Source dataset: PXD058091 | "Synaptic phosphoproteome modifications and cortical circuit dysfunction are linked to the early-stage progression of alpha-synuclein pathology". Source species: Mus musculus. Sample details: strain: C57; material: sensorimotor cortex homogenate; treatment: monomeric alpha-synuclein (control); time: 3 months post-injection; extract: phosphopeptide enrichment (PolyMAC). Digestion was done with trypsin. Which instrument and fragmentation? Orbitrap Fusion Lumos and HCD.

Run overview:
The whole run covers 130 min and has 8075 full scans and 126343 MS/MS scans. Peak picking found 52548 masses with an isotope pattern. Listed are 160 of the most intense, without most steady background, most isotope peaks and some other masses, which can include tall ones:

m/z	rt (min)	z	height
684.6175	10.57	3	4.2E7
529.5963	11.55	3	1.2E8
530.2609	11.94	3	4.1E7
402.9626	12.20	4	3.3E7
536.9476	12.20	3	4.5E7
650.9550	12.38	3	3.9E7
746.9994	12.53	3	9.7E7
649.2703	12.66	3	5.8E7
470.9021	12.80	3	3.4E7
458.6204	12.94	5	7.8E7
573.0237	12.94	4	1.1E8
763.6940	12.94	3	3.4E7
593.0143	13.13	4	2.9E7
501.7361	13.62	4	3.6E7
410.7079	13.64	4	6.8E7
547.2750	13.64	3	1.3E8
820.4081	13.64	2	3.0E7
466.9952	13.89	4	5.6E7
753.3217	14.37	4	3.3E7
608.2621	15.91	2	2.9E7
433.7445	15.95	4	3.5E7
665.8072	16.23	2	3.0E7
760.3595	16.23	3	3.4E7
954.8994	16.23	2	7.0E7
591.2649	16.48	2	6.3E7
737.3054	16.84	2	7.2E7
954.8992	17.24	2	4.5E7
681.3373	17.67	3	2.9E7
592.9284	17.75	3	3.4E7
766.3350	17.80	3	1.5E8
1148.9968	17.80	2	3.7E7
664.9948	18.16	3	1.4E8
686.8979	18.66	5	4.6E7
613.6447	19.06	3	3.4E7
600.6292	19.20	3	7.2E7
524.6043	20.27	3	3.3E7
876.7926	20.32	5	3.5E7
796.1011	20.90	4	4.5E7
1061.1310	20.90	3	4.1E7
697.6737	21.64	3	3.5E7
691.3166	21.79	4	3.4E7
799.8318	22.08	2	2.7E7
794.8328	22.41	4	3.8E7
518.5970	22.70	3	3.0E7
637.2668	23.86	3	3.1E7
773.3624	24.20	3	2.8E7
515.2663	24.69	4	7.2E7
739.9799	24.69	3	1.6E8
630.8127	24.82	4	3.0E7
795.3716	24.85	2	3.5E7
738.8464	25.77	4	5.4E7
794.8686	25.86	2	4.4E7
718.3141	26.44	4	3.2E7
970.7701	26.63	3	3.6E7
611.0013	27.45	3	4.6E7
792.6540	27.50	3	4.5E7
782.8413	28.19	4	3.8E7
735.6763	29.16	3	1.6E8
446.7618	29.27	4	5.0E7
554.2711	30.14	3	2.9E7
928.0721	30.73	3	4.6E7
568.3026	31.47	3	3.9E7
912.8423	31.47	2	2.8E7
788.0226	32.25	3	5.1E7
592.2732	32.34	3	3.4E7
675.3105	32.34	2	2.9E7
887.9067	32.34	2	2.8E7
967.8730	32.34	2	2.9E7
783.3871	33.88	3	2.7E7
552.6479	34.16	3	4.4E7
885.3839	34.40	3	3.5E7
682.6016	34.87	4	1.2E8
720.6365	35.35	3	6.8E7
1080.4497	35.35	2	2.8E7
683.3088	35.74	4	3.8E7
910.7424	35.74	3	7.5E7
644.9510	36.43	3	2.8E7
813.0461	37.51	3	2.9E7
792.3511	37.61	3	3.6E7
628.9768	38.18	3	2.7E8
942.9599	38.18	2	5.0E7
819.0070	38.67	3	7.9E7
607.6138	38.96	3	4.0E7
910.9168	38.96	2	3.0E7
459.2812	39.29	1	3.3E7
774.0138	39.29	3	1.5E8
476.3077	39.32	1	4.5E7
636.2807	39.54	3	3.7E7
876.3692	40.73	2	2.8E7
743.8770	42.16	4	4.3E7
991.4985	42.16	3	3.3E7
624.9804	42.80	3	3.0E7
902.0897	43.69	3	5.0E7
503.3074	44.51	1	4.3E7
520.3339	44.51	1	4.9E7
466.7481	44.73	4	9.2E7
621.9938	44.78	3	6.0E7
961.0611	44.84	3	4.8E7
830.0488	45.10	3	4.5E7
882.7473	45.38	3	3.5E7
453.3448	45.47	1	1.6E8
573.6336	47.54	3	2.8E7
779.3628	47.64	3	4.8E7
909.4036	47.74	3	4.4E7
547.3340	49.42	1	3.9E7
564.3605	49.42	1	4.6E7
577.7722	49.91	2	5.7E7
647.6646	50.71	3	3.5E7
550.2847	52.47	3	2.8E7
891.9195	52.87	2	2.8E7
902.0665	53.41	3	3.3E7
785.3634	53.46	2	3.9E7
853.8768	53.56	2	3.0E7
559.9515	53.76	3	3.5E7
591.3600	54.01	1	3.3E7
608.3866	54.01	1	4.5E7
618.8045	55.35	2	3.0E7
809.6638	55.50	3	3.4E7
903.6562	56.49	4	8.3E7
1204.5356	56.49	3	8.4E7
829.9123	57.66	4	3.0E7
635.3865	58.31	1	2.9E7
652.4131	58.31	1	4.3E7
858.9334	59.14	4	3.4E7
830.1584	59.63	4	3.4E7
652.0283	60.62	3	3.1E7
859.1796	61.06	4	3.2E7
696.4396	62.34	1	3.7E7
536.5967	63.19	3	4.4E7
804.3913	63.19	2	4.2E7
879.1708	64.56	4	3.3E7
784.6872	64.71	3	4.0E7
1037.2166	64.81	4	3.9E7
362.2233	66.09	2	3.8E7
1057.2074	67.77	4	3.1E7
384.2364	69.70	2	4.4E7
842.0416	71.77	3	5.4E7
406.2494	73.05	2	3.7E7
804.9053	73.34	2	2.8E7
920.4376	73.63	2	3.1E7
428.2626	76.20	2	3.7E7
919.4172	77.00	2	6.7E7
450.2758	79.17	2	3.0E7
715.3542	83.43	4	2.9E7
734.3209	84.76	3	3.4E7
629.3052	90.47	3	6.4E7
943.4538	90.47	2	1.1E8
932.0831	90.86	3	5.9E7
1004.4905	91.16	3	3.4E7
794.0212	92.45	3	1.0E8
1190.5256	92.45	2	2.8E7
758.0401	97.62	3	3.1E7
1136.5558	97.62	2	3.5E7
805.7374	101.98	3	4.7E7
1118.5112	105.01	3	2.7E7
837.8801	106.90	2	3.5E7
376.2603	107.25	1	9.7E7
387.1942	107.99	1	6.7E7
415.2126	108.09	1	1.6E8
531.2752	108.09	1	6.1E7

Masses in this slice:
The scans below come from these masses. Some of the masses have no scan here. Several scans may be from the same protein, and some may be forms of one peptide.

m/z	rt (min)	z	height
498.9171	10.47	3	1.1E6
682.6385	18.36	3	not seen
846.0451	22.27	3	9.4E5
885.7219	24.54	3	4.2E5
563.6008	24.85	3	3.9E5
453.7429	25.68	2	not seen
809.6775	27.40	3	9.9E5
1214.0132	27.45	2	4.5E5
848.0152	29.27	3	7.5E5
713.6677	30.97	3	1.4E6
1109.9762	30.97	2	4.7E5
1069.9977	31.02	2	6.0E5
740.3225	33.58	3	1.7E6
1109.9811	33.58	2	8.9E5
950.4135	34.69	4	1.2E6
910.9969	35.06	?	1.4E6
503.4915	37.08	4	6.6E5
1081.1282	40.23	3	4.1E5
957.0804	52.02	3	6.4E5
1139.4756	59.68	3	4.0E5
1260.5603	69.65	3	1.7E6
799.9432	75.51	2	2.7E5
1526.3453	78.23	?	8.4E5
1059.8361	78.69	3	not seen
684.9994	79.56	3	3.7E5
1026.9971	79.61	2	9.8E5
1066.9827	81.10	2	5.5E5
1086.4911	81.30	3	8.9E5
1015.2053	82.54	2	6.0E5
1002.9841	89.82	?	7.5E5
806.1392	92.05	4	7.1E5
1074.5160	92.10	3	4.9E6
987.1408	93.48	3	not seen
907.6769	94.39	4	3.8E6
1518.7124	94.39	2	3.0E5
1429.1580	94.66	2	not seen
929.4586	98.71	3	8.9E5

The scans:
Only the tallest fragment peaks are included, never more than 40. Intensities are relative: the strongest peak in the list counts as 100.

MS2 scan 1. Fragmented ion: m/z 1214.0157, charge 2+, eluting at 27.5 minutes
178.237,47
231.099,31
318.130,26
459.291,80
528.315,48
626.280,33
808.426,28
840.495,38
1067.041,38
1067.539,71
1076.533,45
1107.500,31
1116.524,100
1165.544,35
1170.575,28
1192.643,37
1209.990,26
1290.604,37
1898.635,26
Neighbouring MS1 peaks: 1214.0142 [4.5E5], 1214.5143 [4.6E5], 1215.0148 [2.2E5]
Proposed sequence: TESVTSGPLS[Phospho]PEGS[Phospho]PSKS[Phospho]PSKK
Chance of being right: 70%
Alternative assignments: TESVT[Phospho]SGPLSPEGS[Phospho]PSKS[Phospho]PSKK - 10%; TESVTS[Phospho]GPLSPEGS[Phospho]PSKS[Phospho]PSKK - 5%
Positional isomers that this scan does not fully resolve.
From: Beta-adducin (Add2, Q9QYB8)
Marked peaks under the best match:
231.099: b2
318.130: b3
459.291: y4
528.315: y5-H3PO4
626.280: y5
840.495: y8-H3PO4
1290.604: y12-H3PO4

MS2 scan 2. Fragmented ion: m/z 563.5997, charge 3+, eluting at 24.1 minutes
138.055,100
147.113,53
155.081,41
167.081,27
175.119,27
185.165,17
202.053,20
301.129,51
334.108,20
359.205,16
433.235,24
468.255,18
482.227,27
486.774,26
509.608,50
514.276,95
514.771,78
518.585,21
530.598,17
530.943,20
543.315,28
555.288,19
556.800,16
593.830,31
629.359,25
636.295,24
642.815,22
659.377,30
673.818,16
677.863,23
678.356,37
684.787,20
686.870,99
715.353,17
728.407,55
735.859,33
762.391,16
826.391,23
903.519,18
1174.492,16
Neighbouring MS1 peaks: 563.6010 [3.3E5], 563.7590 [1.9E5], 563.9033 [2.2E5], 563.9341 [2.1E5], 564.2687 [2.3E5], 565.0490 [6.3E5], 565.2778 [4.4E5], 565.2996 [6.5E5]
Proposed sequence: AM[Oxidation]DATLS[Phospho]PTKTETVK
Chance of being right: 98%
From: Microtubule-actin cross-linking factor 1, isoforms 1/2/3/4 (Macf1, Q9QXZ0)
Marked peaks:
147.113: y1
155.081: b2-CH4SO
334.108: b3
486.774: y9-H3PO4^2
530.943: precursor-H3PO4^3
543.315: y10-H3PO4^2
593.830: y11-H3PO4^2
629.359: y12-H3PO4^2
642.815: y11^2
678.356: y12^2
686.870: y13-H3PO4^2
735.859: y13^2
903.519: y8

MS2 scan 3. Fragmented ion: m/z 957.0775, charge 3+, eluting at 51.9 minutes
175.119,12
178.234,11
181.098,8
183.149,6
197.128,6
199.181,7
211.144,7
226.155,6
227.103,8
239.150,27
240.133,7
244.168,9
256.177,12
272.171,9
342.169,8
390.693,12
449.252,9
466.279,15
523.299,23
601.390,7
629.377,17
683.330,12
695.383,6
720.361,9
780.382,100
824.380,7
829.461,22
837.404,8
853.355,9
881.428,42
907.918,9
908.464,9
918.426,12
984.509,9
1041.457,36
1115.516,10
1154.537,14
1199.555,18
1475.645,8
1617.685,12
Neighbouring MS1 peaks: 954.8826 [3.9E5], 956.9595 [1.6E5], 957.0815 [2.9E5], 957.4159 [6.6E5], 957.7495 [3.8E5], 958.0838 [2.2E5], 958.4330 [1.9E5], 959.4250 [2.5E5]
Proposed sequence: VRPYIAEGES[Phospho]DTDSDLC[Carbamidomethyl]TPC[Carbamidomethyl]GPPPR
Chance of being right: 75%
Alternative assignments: VRPYIAEGESDTDS[Phospho]DLC[Carbamidomethyl]TPC[Carbamidomethyl]GPPPR - 10%; VRPYIAEGESDT[Phospho]DSDLC[Carbamidomethyl]TPC[Carbamidomethyl]GPPPR - 10%
Positional isomers that this scan does not fully resolve.
From: Isoform 12 of Potassium voltage-gated channel subfamily KQT member 2 (Kcnq2, Q9Z351-12) (or a close relative)
Marked peaks under the best match:
175.119: y1
239.150: b2-NH3
256.177: b2
272.171: y2
342.169: y6^2
390.693: y7^2
449.252: y4-NH3
466.279: y4
523.299: y5
629.377: b5
683.330: y6
780.382: y7
829.461: b7
881.428: y8
1041.457: y9
1154.537: y10
1199.555: b11-H3PO4
1617.685: b15-H3PO4

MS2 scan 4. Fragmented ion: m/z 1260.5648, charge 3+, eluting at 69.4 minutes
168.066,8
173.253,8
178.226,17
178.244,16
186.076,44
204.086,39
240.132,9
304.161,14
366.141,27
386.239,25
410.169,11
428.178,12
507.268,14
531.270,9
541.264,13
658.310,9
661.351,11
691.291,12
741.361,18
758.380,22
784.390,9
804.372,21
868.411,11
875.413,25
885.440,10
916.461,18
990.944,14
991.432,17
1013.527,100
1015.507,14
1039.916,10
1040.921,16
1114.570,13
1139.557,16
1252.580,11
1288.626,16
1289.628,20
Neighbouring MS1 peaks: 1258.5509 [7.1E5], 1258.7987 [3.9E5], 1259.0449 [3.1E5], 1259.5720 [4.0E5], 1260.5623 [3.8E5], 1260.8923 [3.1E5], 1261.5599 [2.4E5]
Proposed sequence: none found

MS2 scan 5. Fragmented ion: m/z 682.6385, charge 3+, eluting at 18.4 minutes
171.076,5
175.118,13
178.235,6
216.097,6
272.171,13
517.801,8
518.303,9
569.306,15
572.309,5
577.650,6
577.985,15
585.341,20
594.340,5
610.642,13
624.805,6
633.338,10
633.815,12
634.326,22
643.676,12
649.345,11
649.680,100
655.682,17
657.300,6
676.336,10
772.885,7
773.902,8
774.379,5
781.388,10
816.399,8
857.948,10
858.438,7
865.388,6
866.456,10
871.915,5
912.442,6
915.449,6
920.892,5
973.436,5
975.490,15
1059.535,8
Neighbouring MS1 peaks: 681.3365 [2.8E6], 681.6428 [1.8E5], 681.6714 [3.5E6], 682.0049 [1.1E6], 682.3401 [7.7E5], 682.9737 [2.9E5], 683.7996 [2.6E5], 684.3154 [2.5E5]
Proposed sequence: STQSGSERAS[Phospho]PPPDAPEPR
Chance of being right: 75%
Alternative assignments: STQSGS[Phospho]ERASPPPDAPEPR - 10%
Positional isomers that this scan does not fully resolve.
From: Mitogen-activated protein kinase 4 (Mapk4, Q6P5G0)
Marked peaks under the best match:
171.076: b2-H2O
175.118: y1
272.171: y2
569.306: y5
772.885: y15-H3PO4^2
781.388: y7
816.399: y16-H3PO4^2
865.388: y16^2
920.892: y17-NH3^2
973.436: b10-H3PO4
975.490: y9

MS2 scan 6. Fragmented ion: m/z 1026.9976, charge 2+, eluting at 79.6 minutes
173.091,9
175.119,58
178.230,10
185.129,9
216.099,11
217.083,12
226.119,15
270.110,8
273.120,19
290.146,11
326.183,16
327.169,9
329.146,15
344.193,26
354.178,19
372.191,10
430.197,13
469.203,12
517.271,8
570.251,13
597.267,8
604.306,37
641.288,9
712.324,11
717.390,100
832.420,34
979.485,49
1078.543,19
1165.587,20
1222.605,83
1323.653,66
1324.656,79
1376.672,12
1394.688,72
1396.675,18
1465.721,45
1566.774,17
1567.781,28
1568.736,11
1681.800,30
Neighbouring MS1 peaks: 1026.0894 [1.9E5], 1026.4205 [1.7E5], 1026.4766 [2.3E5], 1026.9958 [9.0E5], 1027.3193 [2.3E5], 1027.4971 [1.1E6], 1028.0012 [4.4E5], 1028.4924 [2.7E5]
Proposed sequence: GTGGVDTAATGSVFDISNLDR
Chance of being right: 99%
From: Creatine kinase U-type, mitochondrial (Ckmt1, P30275)
Marked peaks:
173.091: internal TA
175.119: y1
216.099: b3
217.083: internal DT
273.120: b4
290.146: y2
329.146: internal GGVD
344.193: a5
354.178: b5-H2O
372.191: b5
469.203: b6-H2O
517.271: y4
570.251: b7-H2O
604.306: y5
641.288: b8-H2O
712.324: b9-H2O
717.390: y6
832.420: y7
979.485: y8
1078.543: y9
1165.587: y10
1222.605: y11
1323.653: y12
1324.656: y12 M+1
1376.672: y13-H2O
1394.688: y13
1465.721: y14
1566.774: y15
1567.781: y15 M+1
1681.800: y16

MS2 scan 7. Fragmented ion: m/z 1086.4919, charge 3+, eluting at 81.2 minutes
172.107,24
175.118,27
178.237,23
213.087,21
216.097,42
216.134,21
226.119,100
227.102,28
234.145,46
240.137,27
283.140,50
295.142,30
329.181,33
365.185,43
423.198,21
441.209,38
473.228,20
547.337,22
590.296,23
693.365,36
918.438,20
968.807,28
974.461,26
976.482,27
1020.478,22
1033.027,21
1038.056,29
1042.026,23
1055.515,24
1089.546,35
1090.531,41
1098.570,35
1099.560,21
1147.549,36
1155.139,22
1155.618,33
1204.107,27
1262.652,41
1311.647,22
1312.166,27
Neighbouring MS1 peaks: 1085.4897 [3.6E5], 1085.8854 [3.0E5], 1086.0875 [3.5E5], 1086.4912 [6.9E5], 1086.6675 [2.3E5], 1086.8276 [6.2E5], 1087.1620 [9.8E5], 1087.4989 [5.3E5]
Proposed sequence: SAGPQSQLLAS[Phospho]VIAEKSRS[Phospho]PS[Phospho]TESQLMSK
Chance of being right: 20%
Alternative assignments: SAGPQSQLLAS[Phospho]VIAEKS[Phospho]RS[Phospho]PSTESQLMSK - 15%; SAGPQSQLLASVIAEKS[Phospho]RS[Phospho]PS[Phospho]TESQLMSK - 10%; SAGPQSQLLAS[Phospho]VIAEKSRS[Phospho]PST[Phospho]ESQLMSK - 10%
Positional isomers that this scan does not fully resolve.
From: Beta-adducin (Add2, Q9QYB8), if the peptide is right
Marked peaks under the best match:
216.097: b3
216.134: y2-H2O
226.119: internal AGP
234.145: y2
283.140: internal GPQ
295.142: b4-H2O
329.181: internal SQL
365.185: y3
423.198: b5-H2O
441.209: b5
693.365: y6

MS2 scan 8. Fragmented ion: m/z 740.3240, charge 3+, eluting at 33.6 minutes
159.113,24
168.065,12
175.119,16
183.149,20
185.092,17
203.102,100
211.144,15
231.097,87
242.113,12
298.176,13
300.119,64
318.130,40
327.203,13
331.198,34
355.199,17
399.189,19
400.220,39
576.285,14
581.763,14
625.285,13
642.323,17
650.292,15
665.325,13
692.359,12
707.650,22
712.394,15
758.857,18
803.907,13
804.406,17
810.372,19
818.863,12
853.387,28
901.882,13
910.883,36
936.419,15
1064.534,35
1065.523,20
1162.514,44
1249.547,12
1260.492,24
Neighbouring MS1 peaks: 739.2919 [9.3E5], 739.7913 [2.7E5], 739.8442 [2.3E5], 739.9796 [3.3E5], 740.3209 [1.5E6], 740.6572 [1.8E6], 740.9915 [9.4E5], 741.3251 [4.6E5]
Proposed sequence: TESVTSGPLSPEGS[Phospho]PSKS[Phospho]PSK
Chance of being right: 95%
From: Beta-adducin (Add2, Q9QYB8)
Marked peaks:
183.149: internal PL-CO
185.092: internal SP
203.102: a2
211.144: internal PL
231.097: b2
242.113: internal SGP
298.176: internal PLS
300.119: b3-H2O
318.130: b3
331.198: y3
355.199: internal SGPL
399.189: b4-H2O
400.220: y4-H3PO4
581.763: y11-H3PO4^2
712.394: y7-H3PO4
758.857: y15-H3PO4^2
810.372: y7
901.882: y17^2
936.419: y9-H3PO4
1162.514: y11-H3PO4
1249.547: y12-H3PO4
1260.492: y11

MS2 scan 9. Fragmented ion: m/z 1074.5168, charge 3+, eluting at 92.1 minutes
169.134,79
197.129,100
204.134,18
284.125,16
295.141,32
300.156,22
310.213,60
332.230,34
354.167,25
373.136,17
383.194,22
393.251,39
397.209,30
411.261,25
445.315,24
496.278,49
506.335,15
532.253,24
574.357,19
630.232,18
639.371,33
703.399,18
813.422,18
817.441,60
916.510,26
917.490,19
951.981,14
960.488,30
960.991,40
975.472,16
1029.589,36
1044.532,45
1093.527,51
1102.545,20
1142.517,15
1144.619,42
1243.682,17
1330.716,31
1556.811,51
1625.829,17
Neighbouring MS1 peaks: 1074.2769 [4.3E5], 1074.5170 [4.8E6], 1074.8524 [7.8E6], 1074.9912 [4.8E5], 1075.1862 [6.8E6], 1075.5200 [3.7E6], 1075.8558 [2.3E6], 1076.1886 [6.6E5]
Proposed sequence: ADLPVITIDPAS[Phospho]PQS[Phospho]PESVDLVNEELKGK
Chance of being right: 99%
From: Sodium/hydrogen exchanger 1 (Slc9a1, Q61165)
Marked peaks:
169.134: internal PV-CO
197.129: internal PV
204.134: y2
284.125: internal DPA
300.156: b3
310.213: internal LPV
332.230: y3
373.136: internal NEE
397.209: b4
411.261: internal PVIT
445.315: y4
496.278: b5
574.357: y5
639.371: internal PVITID
703.399: y6
813.422: y15-H3PO4^2
817.441: y7
916.510: y8
1029.589: y9
1093.527: y20-H3PO4^2
1142.517: y20^2
1144.619: y10
1243.682: y11
1330.716: y12
1556.811: y14
1625.829: y15-H3PO4

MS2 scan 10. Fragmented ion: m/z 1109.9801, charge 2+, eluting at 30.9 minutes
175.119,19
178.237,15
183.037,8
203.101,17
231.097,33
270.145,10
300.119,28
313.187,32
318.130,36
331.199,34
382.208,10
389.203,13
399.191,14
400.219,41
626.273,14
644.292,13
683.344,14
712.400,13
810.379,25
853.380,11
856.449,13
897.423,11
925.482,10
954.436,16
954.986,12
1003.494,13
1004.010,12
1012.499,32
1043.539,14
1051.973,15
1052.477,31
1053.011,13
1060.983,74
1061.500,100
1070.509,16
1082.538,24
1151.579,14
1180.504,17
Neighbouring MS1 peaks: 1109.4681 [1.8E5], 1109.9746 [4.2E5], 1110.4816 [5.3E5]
The same neutral mass as scan 8, in a different charge state, but 3 min earlier. A modification may sit on another residue here, which would move the fragments between the two sites. Shared peaks include that scan's b2, b3, y3 and y7.
Proposed sequence: TESVTSGPLS[Phospho]PEGSPSKS[Phospho]PSK
Chance of being right: 55%
Alternative assignments: TESVTS[Phospho]GPLSPEGSPSKS[Phospho]PSK - 15%; TESVT[Phospho]SGPLSPEGSPSKS[Phospho]PSK - 10%
Positional isomers that this scan does not fully resolve.
From: Beta-adducin (Add2, Q9QYB8), if the peptide is right
Marked peaks under the best match:
203.101: a2
231.097: b2
300.119: b3-H2O
313.187: y3-H2O
318.130: b3
331.199: y3
399.191: b4-H2O
400.219: y4-H3PO4
644.292: b7-H2O
712.400: y7-H3PO4
810.379: y7
856.449: y9-H3PO4
897.423: y8
954.436: y9
1060.983: precursor-H3PO4^2
1082.538: y11-H3PO4
1180.504: y11

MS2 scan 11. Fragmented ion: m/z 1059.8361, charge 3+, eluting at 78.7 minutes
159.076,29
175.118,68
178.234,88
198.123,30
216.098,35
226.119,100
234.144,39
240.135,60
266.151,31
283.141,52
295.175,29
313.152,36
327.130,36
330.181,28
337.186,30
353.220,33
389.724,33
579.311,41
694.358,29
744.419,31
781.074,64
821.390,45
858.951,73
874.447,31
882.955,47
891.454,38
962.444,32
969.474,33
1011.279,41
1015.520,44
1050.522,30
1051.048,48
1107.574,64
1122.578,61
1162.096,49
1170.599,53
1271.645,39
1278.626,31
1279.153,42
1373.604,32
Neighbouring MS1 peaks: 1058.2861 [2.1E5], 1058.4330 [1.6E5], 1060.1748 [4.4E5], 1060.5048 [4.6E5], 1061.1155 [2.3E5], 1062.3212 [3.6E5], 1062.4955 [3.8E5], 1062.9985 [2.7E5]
Proposed sequence: unidentified

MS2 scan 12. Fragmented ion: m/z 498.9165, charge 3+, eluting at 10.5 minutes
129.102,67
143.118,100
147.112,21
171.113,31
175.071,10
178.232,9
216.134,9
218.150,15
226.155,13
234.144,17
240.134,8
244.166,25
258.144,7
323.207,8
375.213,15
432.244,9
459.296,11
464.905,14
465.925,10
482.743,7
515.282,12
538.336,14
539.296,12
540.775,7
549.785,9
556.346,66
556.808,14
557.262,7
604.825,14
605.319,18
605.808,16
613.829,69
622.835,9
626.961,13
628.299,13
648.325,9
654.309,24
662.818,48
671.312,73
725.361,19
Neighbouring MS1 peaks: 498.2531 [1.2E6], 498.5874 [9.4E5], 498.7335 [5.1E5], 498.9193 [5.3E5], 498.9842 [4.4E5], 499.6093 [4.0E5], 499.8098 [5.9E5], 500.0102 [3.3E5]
Proposed sequence: AVNSTRET[Phospho]PPKSK
Chance of being right: 75%
Alternative assignments: AVNS[Phospho]TRETPPKSK - 10%; AVNST[Phospho]RETPPKSK - 10%
Positional isomers that this scan does not fully resolve.
From: Heterochromatin protein 1-binding protein 3 (Hp1bp3, Q3TEA8)
Marked peaks under the best match:
129.102: y1-H2O
143.118: a2
147.112: y1
171.113: b2
216.134: y2-H2O
226.155: internal PK
234.144: y2
323.207: internal PPK
459.296: y4
538.336: y5-H2O
556.346: y5
556.808: y10-H3PO4^2
613.829: y11-H3PO4^2
654.309: y11-NH3^2
662.818: y11^2

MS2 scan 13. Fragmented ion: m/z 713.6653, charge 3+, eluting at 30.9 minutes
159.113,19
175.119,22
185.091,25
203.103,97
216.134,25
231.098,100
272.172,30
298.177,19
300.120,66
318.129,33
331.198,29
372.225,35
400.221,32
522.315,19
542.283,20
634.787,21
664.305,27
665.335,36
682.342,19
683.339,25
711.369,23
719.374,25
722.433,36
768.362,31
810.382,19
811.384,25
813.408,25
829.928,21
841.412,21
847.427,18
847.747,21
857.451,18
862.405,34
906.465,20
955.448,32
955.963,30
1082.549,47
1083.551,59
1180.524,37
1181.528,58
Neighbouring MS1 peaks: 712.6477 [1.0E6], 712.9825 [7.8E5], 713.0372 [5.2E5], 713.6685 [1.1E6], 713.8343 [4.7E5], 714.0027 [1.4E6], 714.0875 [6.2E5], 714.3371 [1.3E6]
Relative to scan 8, this peptide measures about 79.98 Da lighter. Recurring here: scan 8's b2, b3, y3 and y7. Moved by the same mass: scan 8's y11 to 1180.524.
Proposed sequence: TESVTSGPLSPEGSPSKS[Phospho]PSK
Chance of being right: 80%
Alternative assignments: TESVTSGPLSPEGSPSKSPS[Phospho]K - 5%
Positional isomers that this scan does not fully resolve.
From: Beta-adducin (Add2, Q9QYB8)
Marked peaks under the best match:
203.103: a2
216.134: y2-H2O
231.098: b2
298.177: internal PLS
300.120: b3-H2O
318.129: b3
331.198: y3
400.221: y4-H3PO4
810.382: y7
811.384: y16^2
1082.549: y11-H3PO4
1083.551: y11-H3PO4 M+1
1180.524: y11

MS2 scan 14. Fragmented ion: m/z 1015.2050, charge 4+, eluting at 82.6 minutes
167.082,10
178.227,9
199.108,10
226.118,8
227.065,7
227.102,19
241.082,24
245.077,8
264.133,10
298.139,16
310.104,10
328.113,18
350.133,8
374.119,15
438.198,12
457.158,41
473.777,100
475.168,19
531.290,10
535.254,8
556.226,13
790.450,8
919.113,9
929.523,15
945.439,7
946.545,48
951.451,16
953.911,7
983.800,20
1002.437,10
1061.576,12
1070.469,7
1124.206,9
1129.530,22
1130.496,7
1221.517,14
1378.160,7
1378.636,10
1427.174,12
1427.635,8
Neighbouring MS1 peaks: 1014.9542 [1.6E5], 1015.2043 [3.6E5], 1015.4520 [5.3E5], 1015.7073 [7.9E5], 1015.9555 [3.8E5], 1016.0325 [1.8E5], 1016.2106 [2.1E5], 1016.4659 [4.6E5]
Proposed sequence: [Acetyl]-SEDTVPEAAS[Phospho]PPPSQGQHYFDRFSEDDPEYLRLR
Chance of being right: 55%
From: Beta-adducin (Add2, Q9QYB8), if the peptide is right
Marked peaks:
199.108: internal PE-CO
227.065: internal ED-H2O
227.102: internal PE
241.082: b2-H2O
245.077: internal ED
298.139: internal PEA
328.113: internal DDP
374.119: b3
457.158: b4-H2O
473.777: y7^2
475.168: b4
531.290: y8^2
556.226: b5-H2O
929.523: y7-NH3
946.545: y7
951.451: y23^3
983.800: y24^3
1061.576: y8
1129.530: y17^2
1378.160: y22^2

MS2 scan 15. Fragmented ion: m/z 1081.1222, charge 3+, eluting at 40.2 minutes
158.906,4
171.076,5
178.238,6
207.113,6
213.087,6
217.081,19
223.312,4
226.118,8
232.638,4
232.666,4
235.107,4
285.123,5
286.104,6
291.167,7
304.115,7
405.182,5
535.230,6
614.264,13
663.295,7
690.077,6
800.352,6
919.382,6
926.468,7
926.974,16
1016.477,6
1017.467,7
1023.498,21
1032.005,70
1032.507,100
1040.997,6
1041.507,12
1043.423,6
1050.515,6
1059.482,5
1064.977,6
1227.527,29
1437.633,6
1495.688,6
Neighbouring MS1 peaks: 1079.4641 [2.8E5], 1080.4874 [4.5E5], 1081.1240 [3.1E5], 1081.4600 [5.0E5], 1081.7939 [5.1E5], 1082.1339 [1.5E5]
Proposed sequence: TDSFSNTASSPDATS[Phospho]PTGPLPSDQHQEDSGK
Chance of being right: 35%
Alternative assignments: TDSFSNTASS[Phospho]PDATSPTGPLPSDQHQEDSGK - 25%; TDSFSNTASSPDATSPT[Phospho]GPLPSDQHQEDSGK - 5%; TDSFSNTAS[Phospho]SPDATSPTGPLPSDQHQEDSGK - 5%
Positional isomers that this scan does not fully resolve.
From: Rho GTPase-activating protein 25 (Arhgap25, Q8BYW1), if the peptide is right
Marked peaks under the best match:
217.081: b2
286.104: b3-H2O
291.167: y3
304.115: b3
535.230: y5
614.264: y11^2
663.295: y6
800.352: y7
1043.423: y9
1227.527: y11
1437.633: y13

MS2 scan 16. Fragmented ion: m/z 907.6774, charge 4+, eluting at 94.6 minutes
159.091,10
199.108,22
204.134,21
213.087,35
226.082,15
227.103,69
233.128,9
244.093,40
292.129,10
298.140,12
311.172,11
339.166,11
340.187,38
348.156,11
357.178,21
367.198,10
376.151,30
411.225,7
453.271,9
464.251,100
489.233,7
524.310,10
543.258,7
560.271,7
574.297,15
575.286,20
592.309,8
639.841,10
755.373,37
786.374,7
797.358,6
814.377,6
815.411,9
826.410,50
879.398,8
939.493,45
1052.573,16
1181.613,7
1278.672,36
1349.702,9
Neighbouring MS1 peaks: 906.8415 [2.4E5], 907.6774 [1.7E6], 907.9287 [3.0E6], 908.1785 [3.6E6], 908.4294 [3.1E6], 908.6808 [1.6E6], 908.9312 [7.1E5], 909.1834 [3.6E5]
Proposed sequence: ENIWDGVTTKTFC[Carbamidomethyl]GT[Phospho]PDYIAPEIIAYQPYGK
Chance of being right: 55%
Alternative assignments: ENIWDGVTTKT[Phospho]FC[Carbamidomethyl]GTPDYIAPEIIAYQPYGK - 15%; ENIWDGVTT[Phospho]KTFC[Carbamidomethyl]GTPDYIAPEIIAYQPYGK - 10%; ENIWDGVT[Phospho]TKTFC[Carbamidomethyl]GTPDYIAPEIIAYQPYGK - 10%
Positional isomers that this scan does not fully resolve.
From: Isoform Beta-II of Protein kinase C beta type (Prkcb, P68404-2) (or a close relative)
Marked peaks under the best match:
159.091: Imm-W
199.108: internal PE-CO
204.134: y2
213.087: internal PD
226.082: b2-H2O
227.103: internal PE
244.093: b2
292.129: internal YQ
298.140: internal APE
339.166: b3-H2O
340.187: internal PEI
357.178: b3
367.198: y3
376.151: internal PDY
411.225: internal IAPE
453.271: internal PEII
464.251: y4
489.233: internal PDYI
524.310: internal PEIIA
543.258: b4
560.271: internal PDYIA
575.286: y5-NH3
592.309: y5
639.841: y11^2
755.373: y6
786.374: a7
814.377: b7
826.410: y7
939.493: y8
1052.573: y9
1181.613: y10
1278.672: y11
1349.702: y12

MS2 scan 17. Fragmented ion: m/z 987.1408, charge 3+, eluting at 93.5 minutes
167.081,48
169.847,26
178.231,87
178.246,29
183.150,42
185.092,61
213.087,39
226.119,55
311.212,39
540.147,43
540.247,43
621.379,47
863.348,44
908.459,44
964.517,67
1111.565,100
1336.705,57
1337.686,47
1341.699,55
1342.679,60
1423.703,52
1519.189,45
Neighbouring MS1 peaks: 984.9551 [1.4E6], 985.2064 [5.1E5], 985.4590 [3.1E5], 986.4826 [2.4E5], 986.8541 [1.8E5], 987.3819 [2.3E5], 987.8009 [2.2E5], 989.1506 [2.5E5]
Proposed sequence: LSAS[Phospho]PPGHPTPIDGGASPQFDLDVFISR at M+1
Chance of being right: 30%
Alternative assignments: LSASPPGHPT[Phospho]PIDGGASPQFDLDVFISR at M+1 - 10%; LSASPPGHPTPIDGGAS[Phospho]PQFDLDVFISR at M+1 - 10%; LS[Phospho]ASPPGHPTPIDGGASPQFDLDVFISR at M+1 - 5%
Positional isomers that this scan does not fully resolve.
From: Mitogen-activated protein kinase 4 (Mapk4, Q6P5G0), if the peptide is right
Marked peaks under the best match:
621.379: y5
964.517: y8
1111.565: y9
1336.705: y11
1423.703: y12

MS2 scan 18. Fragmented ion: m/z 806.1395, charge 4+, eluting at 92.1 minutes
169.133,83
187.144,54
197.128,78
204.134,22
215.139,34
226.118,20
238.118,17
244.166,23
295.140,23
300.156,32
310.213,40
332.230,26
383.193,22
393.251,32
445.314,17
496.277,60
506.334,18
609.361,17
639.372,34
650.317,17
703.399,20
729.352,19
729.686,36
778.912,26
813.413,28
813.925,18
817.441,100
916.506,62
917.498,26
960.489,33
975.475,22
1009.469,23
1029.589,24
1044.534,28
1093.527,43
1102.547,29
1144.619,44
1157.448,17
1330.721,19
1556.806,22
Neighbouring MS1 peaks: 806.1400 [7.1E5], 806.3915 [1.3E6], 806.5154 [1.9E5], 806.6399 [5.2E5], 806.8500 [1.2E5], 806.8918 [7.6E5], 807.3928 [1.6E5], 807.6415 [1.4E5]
Same neutral mass as scan 9, in a different charge state and at about the same time. Shared peaks include that scan's y4, y6, y7, y8, y9, y10, y12 and y14.
Proposed sequence: ADLPVITIDPAS[Phospho]PQS[Phospho]PESVDLVNEELKGK
Chance of being right: 99%
From: Sodium/hydrogen exchanger 1 (Slc9a1, Q61165)
Marked peaks:
169.133: internal PV-CO
187.144: internal IT-CO
197.128: internal PV
204.134: y2
215.139: internal IT
226.118: internal PQ
300.156: b3
310.213: internal LPV
332.230: y3
445.314: y4
496.277: b5
609.361: b6
639.372: internal PVITID
650.317: y17^3
703.399: y6
778.912: y14^2
817.441: y7
916.506: y8
1009.469: y18-H3PO4^2
1029.589: y9
1093.527: y20-H3PO4^2
1144.619: y10
1330.721: y12
1556.806: y14

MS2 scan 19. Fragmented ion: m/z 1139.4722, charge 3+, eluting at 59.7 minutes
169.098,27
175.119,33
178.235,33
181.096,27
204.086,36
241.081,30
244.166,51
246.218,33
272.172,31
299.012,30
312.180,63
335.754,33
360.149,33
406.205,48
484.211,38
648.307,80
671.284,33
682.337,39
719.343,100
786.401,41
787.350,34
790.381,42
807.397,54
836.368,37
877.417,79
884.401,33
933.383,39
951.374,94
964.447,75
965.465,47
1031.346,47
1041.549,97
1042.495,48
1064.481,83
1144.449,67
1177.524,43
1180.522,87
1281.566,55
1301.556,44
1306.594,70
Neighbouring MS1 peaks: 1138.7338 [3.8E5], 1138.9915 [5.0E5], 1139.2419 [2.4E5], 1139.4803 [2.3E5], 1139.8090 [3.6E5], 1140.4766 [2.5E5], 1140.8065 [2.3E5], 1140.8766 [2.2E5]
Proposed sequence: RGSDASDFDLLETQS[Phospho]AC[Carbamidomethyl]SDTSESSAAGGQGSSR
Chance of being right: 25%
Alternative assignments: RGSDAS[Phospho]DFDLLETQSAC[Carbamidomethyl]SDTSESSAAGGQGSSR - 20%; RGSDASDFDLLETQSAC[Carbamidomethyl]S[Phospho]DTSESSAAGGQGSSR - 20%; RGS[Phospho]DASDFDLLETQSAC[Carbamidomethyl]SDTSESSAAGGQGSSR - 15%
Positional isomers that this scan does not fully resolve.
From: Microtubule-actin cross-linking factor 1, isoforms 1/2/3/4 (Macf1, Q9QXZ0), if the peptide is right
Marked peaks under the best match:
175.119: y1
406.205: y4
648.307: y7
719.343: y8
790.381: y9
877.417: y10
951.374: b9
964.447: y11
1180.522: y13
1281.566: y14
1306.594: b12

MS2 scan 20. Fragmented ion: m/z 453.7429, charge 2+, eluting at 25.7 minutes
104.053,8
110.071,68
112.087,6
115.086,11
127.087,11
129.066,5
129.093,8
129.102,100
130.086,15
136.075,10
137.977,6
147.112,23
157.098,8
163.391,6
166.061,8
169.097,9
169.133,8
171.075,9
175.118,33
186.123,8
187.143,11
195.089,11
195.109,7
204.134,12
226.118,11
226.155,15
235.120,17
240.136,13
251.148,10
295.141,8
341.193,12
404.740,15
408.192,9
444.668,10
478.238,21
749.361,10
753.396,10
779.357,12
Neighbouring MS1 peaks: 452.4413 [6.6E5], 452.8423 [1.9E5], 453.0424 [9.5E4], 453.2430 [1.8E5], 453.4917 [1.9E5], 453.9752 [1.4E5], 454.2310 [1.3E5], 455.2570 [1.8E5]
Proposed sequence: no confident match

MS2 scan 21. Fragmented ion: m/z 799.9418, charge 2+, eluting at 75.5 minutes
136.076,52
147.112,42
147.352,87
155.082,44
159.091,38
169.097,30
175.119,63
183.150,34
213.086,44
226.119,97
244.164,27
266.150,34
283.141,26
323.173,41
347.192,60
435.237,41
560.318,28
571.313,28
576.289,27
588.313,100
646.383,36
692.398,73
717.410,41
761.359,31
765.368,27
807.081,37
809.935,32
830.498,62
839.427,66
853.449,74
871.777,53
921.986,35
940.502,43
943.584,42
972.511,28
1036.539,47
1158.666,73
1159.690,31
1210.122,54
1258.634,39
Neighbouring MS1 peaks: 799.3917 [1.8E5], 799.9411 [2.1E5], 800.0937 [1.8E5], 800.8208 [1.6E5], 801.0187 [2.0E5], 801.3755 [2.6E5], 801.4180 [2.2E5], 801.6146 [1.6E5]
Proposed sequence: SAGPQSQLLASVIAEK
Chance of being right: 99%
From: Beta-adducin (Add2, Q9QYB8)
Marked peaks:
147.112: y1
226.119: internal AGP
283.141: internal GPQ
347.192: y3
646.383: y6
692.398: y13^2
717.410: y7
830.498: y8
943.584: y9
1158.666: y11

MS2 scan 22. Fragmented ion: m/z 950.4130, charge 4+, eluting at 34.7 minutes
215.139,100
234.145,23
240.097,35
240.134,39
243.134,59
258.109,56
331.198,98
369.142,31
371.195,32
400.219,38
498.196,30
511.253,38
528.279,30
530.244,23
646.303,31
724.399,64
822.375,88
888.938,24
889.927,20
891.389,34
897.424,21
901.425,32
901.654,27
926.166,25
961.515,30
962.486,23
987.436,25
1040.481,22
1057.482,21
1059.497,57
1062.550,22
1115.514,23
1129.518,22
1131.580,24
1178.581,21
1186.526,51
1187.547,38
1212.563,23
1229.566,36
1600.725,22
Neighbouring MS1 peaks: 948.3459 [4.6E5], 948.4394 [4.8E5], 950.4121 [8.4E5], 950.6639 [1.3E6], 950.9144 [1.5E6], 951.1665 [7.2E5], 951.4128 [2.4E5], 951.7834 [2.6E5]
Proposed sequence: LEQEQEGEKDIATEKPGS[Phospho]PVKST[Phospho]PAS[Phospho]PVQS[Phospho]PSK
Chance of being right: 40%
Alternative assignments: LEQEQEGEKDIATEKPGS[Phospho]PVKS[Phospho]TPAS[Phospho]PVQS[Phospho]PSK - 20%; LEQEQEGEKDIATEKPGSPVKS[Phospho]T[Phospho]PAS[Phospho]PVQS[Phospho]PSK - 15%
Positional isomers that this scan does not fully resolve.
From: Beta-adducin (Add2, Q9QYB8), if the peptide is right
Marked peaks under the best match:
215.139: a2
234.145: y2
240.097: internal EQ-H2O
243.134: b2
258.109: internal EQ
331.198: y3
371.195: b3
400.219: y4-H3PO4
498.196: y4
528.279: y5-H3PO4
530.244: y10-H3PO4^2
724.399: y7-H3PO4
822.375: y7
891.389: y8-H3PO4
1059.497: y10-H3PO4
1186.526: b10
1600.725: b14

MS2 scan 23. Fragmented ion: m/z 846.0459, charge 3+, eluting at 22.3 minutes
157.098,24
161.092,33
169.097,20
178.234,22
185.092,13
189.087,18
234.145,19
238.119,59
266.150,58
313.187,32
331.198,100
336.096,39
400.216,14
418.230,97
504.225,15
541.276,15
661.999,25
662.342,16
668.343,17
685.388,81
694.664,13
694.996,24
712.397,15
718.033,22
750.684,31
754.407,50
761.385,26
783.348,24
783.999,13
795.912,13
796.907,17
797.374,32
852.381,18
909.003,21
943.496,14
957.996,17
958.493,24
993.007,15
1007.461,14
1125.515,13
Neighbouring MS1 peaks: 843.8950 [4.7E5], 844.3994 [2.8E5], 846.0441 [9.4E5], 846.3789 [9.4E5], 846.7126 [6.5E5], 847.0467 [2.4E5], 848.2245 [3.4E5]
Proposed sequence: STPAS[Phospho]PVQS[Phospho]PSKAGTKS[Phospho]PAVSPSK
Chance of being right: 80%
From: Beta-adducin (Add2, Q9QYB8), if the peptide is right
Marked peaks:
157.098: y3-H2O^2
161.092: a2
169.097: internal PA
185.092: internal PS
189.087: b2
234.145: y2
313.187: y3-H2O
331.198: y3
336.096: internal PAS[Phospho]
400.216: y4-H2O
418.230: y4
541.276: y10^2
685.388: y7
712.397: y15-H3PO4^2
754.407: y8-H3PO4
761.385: y15^2
783.348: y22^3
852.381: y8
957.996: y19-H3PO4^2
958.493: y19-H3PO4^2 M+1

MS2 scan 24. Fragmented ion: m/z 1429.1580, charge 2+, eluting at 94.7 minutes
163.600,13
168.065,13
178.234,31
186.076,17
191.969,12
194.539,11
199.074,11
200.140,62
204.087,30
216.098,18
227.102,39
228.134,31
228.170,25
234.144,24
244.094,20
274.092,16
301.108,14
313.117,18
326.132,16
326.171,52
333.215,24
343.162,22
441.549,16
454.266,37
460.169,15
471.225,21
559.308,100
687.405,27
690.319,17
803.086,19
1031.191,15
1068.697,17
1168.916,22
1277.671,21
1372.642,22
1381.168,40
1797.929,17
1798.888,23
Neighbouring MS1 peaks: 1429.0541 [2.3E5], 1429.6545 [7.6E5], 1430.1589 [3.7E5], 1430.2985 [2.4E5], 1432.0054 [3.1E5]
Proposed sequence: NIDQS[Phospho]EFEGFSFVNSEFLKPEVKS
Chance of being right: 45%
Alternative assignments: NIDQSEFEGFS[Phospho]FVNSEFLKPEVKS - 40%
Positional isomers that this scan does not fully resolve.
From: Isoform Beta-II of Protein kinase C beta type (Prkcb, P68404-2)
Marked peaks under the best match:
200.140: a2
228.134: b2
234.144: y2
326.132: b3-NH3
326.171: internal PEV
333.215: y3
343.162: b3
454.266: internal KPEV
471.225: b4
559.308: y5
687.405: y6
1277.671: y11
1797.929: y16-NH3

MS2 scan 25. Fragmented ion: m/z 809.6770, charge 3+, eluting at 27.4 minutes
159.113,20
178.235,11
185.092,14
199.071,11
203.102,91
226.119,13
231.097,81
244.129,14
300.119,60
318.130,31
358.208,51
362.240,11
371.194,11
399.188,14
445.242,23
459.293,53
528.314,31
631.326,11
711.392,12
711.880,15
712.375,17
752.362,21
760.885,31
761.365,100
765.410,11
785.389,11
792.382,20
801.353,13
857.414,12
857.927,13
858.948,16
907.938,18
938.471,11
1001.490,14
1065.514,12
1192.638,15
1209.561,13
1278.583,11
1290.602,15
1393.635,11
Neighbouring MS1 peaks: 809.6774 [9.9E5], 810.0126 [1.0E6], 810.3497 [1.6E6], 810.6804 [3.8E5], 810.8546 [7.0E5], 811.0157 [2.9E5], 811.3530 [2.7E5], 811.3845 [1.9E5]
Proposed sequence: TESVTSGPLS[Phospho]PEGS[Phospho]PSKS[Phospho]PSKK
Chance of being right: 70%
Alternative assignments: TESVTS[Phospho]GPLSPEGS[Phospho]PSKS[Phospho]PSKK - 10%
Positional isomers that this scan does not fully resolve.
From: Beta-adducin (Add2, Q9QYB8), if the peptide is right
Marked peaks under the best match:
185.092: internal PS
203.102: a2
231.097: b2
300.119: b3-H2O
318.130: b3
362.240: y3
399.188: b4-H2O
459.293: y4
528.314: y5-H3PO4
938.471: y8
1290.602: y12-H3PO4

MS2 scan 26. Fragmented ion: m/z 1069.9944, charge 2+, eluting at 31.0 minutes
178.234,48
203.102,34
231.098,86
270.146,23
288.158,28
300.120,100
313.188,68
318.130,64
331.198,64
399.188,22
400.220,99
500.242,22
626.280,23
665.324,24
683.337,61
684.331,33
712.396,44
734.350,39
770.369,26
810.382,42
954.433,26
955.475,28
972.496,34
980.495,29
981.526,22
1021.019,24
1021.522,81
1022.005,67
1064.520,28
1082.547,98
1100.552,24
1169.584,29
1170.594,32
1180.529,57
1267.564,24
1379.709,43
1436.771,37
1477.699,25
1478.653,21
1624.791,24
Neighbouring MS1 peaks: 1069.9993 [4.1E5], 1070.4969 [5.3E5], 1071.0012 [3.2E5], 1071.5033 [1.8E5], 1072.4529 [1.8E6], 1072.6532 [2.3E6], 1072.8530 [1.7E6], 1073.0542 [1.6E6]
Relative to scan 8, this peptide measures about 79.98 Da lighter. Recurring here: scan 8's b2, b3, y3 and y7. Shifted by that mass: that scan's y11 to 1180.529.
Proposed sequence: TESVTSGPLSPEGSPSKS[Phospho]PSK
Chance of being right: 90%
Alternative assignments: TESVTSGPLSPEGSPSKSPS[Phospho]K - 10%
Positional isomers that this scan does not fully resolve.
From: Beta-adducin (Add2, Q9QYB8)
Marked peaks under the best match:
203.102: a2
231.098: b2
270.146: internal SVT-H2O
288.158: internal SVT
300.120: b3-H2O
313.188: y3-H2O
318.130: b3
331.198: y3
399.188: b4-H2O
400.220: y4-H3PO4
500.242: b5-H2O
712.396: y7-H3PO4
810.382: y7
954.433: y9
1021.019: precursor-H3PO4^2
1082.547: y11-H3PO4
1169.584: y12-H3PO4
1170.594: y12-H3PO4 M+1
1180.529: y11
1267.564: y12
1379.709: y14-H3PO4
1477.699: y14
1624.791: b17-NH3

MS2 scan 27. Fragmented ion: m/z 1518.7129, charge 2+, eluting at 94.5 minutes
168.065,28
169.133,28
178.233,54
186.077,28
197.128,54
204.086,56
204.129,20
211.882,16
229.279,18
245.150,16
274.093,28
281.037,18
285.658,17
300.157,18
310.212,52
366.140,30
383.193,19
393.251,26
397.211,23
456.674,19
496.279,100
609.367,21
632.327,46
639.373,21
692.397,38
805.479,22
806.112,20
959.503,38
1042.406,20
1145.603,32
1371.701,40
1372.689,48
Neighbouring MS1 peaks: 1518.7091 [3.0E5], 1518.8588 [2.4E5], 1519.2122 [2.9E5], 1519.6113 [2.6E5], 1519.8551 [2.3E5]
Against scan 9, this peptide measures about 185.12 Da lighter. Recurring here: that scan's b3, b4 and b5. Moved by the same mass: that scan's y7 to 632.327 (y5 here), y10 to 959.503 (y8 here), y12 to 1145.603 (y10 here), y14 to 1371.701 (y12 here).
Proposed sequence: ADLPVITIDPAS[Phospho]PQS[Phospho]PESVDLVNEELK
Chance of being right: 80%
Alternative assignments: ADLPVIT[Phospho]IDPASPQS[Phospho]PESVDLVNEELK - 5%
Positional isomers that this scan does not fully resolve.
From: Sodium/hydrogen exchanger 1 (Slc9a1, Q61165)
Marked peaks under the best match:
300.157: b3
310.212: internal LPV
397.211: b4
496.279: b5
609.367: b6
632.327: y5
639.373: internal PVITID
692.397: b7-H2O
805.479: b8-H2O
959.503: y8
1145.603: y10
1371.701: y12

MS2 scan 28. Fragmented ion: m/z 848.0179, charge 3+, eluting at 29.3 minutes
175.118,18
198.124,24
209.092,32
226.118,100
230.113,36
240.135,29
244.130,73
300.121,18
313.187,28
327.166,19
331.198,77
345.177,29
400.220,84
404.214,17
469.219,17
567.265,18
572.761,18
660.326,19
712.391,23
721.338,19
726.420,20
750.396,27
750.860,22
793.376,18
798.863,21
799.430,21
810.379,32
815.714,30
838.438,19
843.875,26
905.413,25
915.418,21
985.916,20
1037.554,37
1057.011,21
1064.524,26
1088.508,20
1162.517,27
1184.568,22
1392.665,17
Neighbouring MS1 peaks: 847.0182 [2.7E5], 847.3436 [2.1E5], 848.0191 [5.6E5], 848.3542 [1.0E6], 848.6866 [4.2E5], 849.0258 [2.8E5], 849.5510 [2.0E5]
Proposed sequence: DKTESVTSGPLS[Phospho]PEGS[Phospho]PSKS[Phospho]PSK
Chance of being right: 75%
From: Beta-adducin (Add2, Q9QYB8), if the peptide is right
Marked peaks:
226.118: b2-H2O
244.130: b2
313.187: y3-H2O
327.166: b3-H2O
331.198: y3
345.177: b3
400.220: y4-H3PO4
660.326: b6
810.379: y7
1162.517: y11-H3PO4

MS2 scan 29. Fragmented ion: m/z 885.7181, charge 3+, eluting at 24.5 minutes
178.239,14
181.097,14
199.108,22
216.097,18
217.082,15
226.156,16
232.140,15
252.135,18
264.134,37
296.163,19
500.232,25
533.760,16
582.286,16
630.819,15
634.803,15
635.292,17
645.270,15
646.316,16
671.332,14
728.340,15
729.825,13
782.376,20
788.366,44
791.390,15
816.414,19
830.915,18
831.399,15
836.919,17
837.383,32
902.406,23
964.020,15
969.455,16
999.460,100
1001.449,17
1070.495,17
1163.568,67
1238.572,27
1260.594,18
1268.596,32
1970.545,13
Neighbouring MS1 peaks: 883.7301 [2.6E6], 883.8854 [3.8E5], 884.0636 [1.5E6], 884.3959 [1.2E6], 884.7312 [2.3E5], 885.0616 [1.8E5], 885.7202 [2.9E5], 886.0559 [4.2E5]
Proposed sequence: SSPDS[Phospho]PENTPPPTPTAPSSGSQHSGR
Chance of being right: 35%
Alternative assignments: SS[Phospho]PDSPENTPPPTPTAPSSGSQHSGR - 30%; SSPDSPENT[Phospho]PPPTPTAPSSGSQHSGR - 20%; S[Phospho]SPDSPENTPPPTPTAPSSGSQHSGR - 5%
Positional isomers that this scan does not fully resolve.
From: SPT3, SAGA and STAGA complex component (Supt3, B0QZW4)
Marked peaks under the best match:
232.140: y2
500.232: y10^2
634.803: y13^2
728.340: y7
782.376: y16^2
902.406: y9
999.460: y10
1070.495: y11
1268.596: y13

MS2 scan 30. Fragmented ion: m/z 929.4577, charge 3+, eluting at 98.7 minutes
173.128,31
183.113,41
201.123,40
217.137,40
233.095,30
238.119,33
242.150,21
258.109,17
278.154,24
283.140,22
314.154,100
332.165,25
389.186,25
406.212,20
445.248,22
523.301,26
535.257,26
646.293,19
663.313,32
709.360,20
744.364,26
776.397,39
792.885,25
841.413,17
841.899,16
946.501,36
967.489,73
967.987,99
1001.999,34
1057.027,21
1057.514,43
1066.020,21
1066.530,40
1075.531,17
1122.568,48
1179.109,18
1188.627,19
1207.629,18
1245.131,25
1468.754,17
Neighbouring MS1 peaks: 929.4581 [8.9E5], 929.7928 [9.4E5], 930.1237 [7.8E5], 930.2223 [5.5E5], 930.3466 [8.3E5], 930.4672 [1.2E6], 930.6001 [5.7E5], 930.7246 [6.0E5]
Proposed sequence: VTMILQS[Phospho]PSFREELEGLIQEQMK
Chance of being right: 99%
From: Beta-adducin (Add2, Q9QYB8)
Marked peaks:
173.128: a2
183.113: b2-H2O
201.123: b2
233.095: internal TM
242.150: internal LQ
258.109: internal QE
278.154: y2
314.154: b3-H2O
332.165: b3
389.186: y3-NH3
406.212: y3
445.248: b4
535.257: y4
646.293: y5-NH3
663.313: y5
776.397: y6
946.501: y8
967.489: y16^2
967.987: y16^2 M+1
1001.999: y17-H3PO4^2
1066.020: y18-H3PO4^2
1066.530: y18-H3PO4^2 M+1
1122.568: y19-H3PO4^2
1179.109: y20-H3PO4^2
1188.627: y10

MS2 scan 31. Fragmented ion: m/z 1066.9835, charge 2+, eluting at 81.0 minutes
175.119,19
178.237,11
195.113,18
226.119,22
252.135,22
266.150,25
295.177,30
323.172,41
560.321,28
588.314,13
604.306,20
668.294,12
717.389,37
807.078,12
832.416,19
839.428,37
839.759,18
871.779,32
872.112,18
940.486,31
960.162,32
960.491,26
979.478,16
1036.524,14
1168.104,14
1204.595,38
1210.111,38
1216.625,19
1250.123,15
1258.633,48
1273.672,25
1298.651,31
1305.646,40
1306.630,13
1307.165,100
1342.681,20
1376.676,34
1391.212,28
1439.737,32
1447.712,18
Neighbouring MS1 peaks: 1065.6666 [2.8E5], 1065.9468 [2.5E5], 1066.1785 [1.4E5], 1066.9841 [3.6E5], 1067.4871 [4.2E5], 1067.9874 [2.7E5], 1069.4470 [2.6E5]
Relative to scan 6, this peptide measures about 79.97 Da heavier. The peaks in common include scan 6's y1, y5, y6, y7 and y8.
Proposed sequence: GTGGVDTAATGS[Phospho]VFDISNLDR
Chance of being right: 90%
From: Creatine kinase U-type, mitochondrial (Ckmt1, P30275)
Marked peaks:
175.119: y1
604.306: y5
717.389: y6
832.416: y7
979.478: y8
1204.595: y11-H3PO4
1305.646: y12-H3PO4
1376.676: y13-H3PO4
1447.712: y14-H3PO4

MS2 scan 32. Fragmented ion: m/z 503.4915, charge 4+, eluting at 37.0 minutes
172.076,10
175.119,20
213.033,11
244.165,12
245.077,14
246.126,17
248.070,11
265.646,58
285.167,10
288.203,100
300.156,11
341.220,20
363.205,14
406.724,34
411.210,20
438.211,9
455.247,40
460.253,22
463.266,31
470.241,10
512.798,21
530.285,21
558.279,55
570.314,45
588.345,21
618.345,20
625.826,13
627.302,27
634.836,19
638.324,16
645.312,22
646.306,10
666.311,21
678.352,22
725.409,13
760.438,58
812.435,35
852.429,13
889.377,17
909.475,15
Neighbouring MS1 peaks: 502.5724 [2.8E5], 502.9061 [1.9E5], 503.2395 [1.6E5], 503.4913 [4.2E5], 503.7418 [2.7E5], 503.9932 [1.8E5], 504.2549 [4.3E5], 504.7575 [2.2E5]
Proposed sequence: RQGS[Phospho]FSEDVISHKGDLR
Chance of being right: 98%
From: Microtubule-actin cross-linking factor 1, isoforms 1/2/3/4 (Macf1, Q9QXZ0)
Marked peaks:
175.119: y1
245.077: internal ED
285.167: b2
288.203: y2
363.205: y6^2
406.724: y7^2
411.210: b4-H3PO4
438.211: internal HKGD
460.253: y4
463.266: y8^2
512.798: y9^2
558.279: b5-H3PO4
570.314: y10^2
588.345: y5
625.826: y11-H2O^2
634.836: y11^2
645.312: b6-H3PO4
678.352: y12^2
725.409: y6
812.435: y7
889.377: b8-H3PO4

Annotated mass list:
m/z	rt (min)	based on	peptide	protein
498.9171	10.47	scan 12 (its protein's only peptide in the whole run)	AVNSTRET[Phospho]PPKSK (site uncertain)	Hp1bp3 (rests on one peptide)
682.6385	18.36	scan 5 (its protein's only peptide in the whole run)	STQSGSERAS[Phospho]PPPDAPEPR (site uncertain)	Mapk4 (rests on one peptide)
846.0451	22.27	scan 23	STPAS[Phospho]PVQS[Phospho]PSKAGTKS[Phospho]PAVSPSK (uncertain)	Add2, if the peptide is right
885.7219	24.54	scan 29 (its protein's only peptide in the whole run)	SSPDS[Phospho]PENTPPPTPTAPSSGSQHSGR (site uncertain)	Supt3 (rests on one peptide)
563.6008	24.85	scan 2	AM[Oxidation]DATLS[Phospho]PTKTETVK	Macf1
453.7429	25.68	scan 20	unknown	-
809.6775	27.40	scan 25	TESVTSGPLS[Phospho]PEGS[Phospho]PSKS[Phospho]PSKK (uncertain)	Add2, if the peptide is right
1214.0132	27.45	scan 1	TESVTSGPLS[Phospho]PEGS[Phospho]PSKS[Phospho]PSKK (site uncertain)	Add2
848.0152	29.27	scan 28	DKTESVTSGPLS[Phospho]PEGS[Phospho]PSKS[Phospho]PSK (uncertain)	Add2, if the peptide is right
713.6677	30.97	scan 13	TESVTSGPLSPEGSPSKS[Phospho]PSK (site uncertain)	Add2
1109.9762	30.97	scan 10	TESVTSGPLS[Phospho]PEGSPSKS[Phospho]PSK (uncertain)	Add2, if the peptide is right
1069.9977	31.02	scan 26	TESVTSGPLSPEGSPSKS[Phospho]PSK (site uncertain)	Add2
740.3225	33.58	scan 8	TESVTSGPLSPEGS[Phospho]PSKS[Phospho]PSK	Add2
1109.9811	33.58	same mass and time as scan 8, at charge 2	TESVTSGPLSPEGS[Phospho]PSKS[Phospho]PSK	Add2
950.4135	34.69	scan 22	LEQEQEGEKDIATEKPGS[Phospho]PVKST[Phospho]PAS[Phospho]PVQS[Phospho]PSK (only a guess)	Add2, if the peptide is right
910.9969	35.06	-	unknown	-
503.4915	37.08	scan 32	RQGS[Phospho]FSEDVISHKGDLR	Macf1
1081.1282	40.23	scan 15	TDSFSNTASSPDATS[Phospho]PTGPLPSDQHQEDSGK (only a guess)	Arhgap25, if the peptide is right
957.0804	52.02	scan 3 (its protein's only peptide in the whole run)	VRPYIAEGES[Phospho]DTDSDLC[Carbamidomethyl]TPC[Carbamidomethyl]GPPPR (site uncertain)	Kcnq2 (or a close relative) (rests on one peptide)
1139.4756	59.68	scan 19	RGSDASDFDLLETQS[Phospho]AC[Carbamidomethyl]SDTSESSAAGGQGSSR (only a guess)	Macf1, if the peptide is right
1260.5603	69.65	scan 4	unknown	-
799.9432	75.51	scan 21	SAGPQSQLLASVIAEK	Add2
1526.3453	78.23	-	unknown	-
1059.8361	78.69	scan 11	unknown	-
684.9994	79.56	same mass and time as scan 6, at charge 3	GTGGVDTAATGSVFDISNLDR	Ckmt1
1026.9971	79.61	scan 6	GTGGVDTAATGSVFDISNLDR	Ckmt1
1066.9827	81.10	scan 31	GTGGVDTAATGS[Phospho]VFDISNLDR	Ckmt1
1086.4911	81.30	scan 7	SAGPQSQLLAS[Phospho]VIAEKSRS[Phospho]PS[Phospho]TESQLMSK (only a guess)	Add2, if the peptide is right
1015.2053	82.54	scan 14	[Acetyl]-SEDTVPEAAS[Phospho]PPPSQGQHYFDRFSEDDPEYLRLR (uncertain)	Add2, if the peptide is right
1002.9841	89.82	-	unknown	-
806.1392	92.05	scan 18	ADLPVITIDPAS[Phospho]PQS[Phospho]PESVDLVNEELKGK	Slc9a1
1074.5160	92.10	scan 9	ADLPVITIDPAS[Phospho]PQS[Phospho]PESVDLVNEELKGK	Slc9a1
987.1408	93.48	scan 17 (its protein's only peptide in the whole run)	LSAS[Phospho]PPGHPTPIDGGASPQFDLDVFISR at M+1 (only a guess)	Mapk4, if the peptide is right (rests on one peptide)
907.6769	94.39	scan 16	ENIWDGVTTKTFC[Carbamidomethyl]GT[Phospho]PDYIAPEIIAYQPYGK (site uncertain)	Prkcb (or a close relative)
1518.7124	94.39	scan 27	ADLPVITIDPAS[Phospho]PQS[Phospho]PESVDLVNEELK (site uncertain)	Slc9a1
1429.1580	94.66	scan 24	NIDQS[Phospho]EFEGFSFVNSEFLKPEVKS (site uncertain)	Prkcb
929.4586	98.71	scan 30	VTMILQS[Phospho]PSFREELEGLIQEQMK	Add2

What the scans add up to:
- Scans 1, 8, 13, 21, 26 and 30: 4 peptides of Beta-adducin (Add2, Q9QYB8). These scans cover residues 54-76, 512-527 and 683-704 of its 725 residues. Scans 7, 10, 14, 22, 23, 25 and 28 may belong here too.
- Scans 2 and 32: 2 peptides of Microtubule-actin cross-linking factor 1, isoforms 1/2/3/4 (Macf1, Q9QXZ0). These scans cover residues 3886-3902 and 4452-4466 of its 7354 residues. Scan 19 may belong here too.
- Scans 9, 18 and 27: 2 peptides of Sodium/hydrogen exchanger 1 (Slc9a1, Q61165). These scans cover residues 716-744 of its 820 residues.
- Scans 16 and 24: 2 peptides of Isoform Beta-II of Protein kinase C beta type (Prkcb, P68404-2). These scans cover residues 490-520 and 650-673 of its 673 residues. 1 of the peptides could also come from a close relative.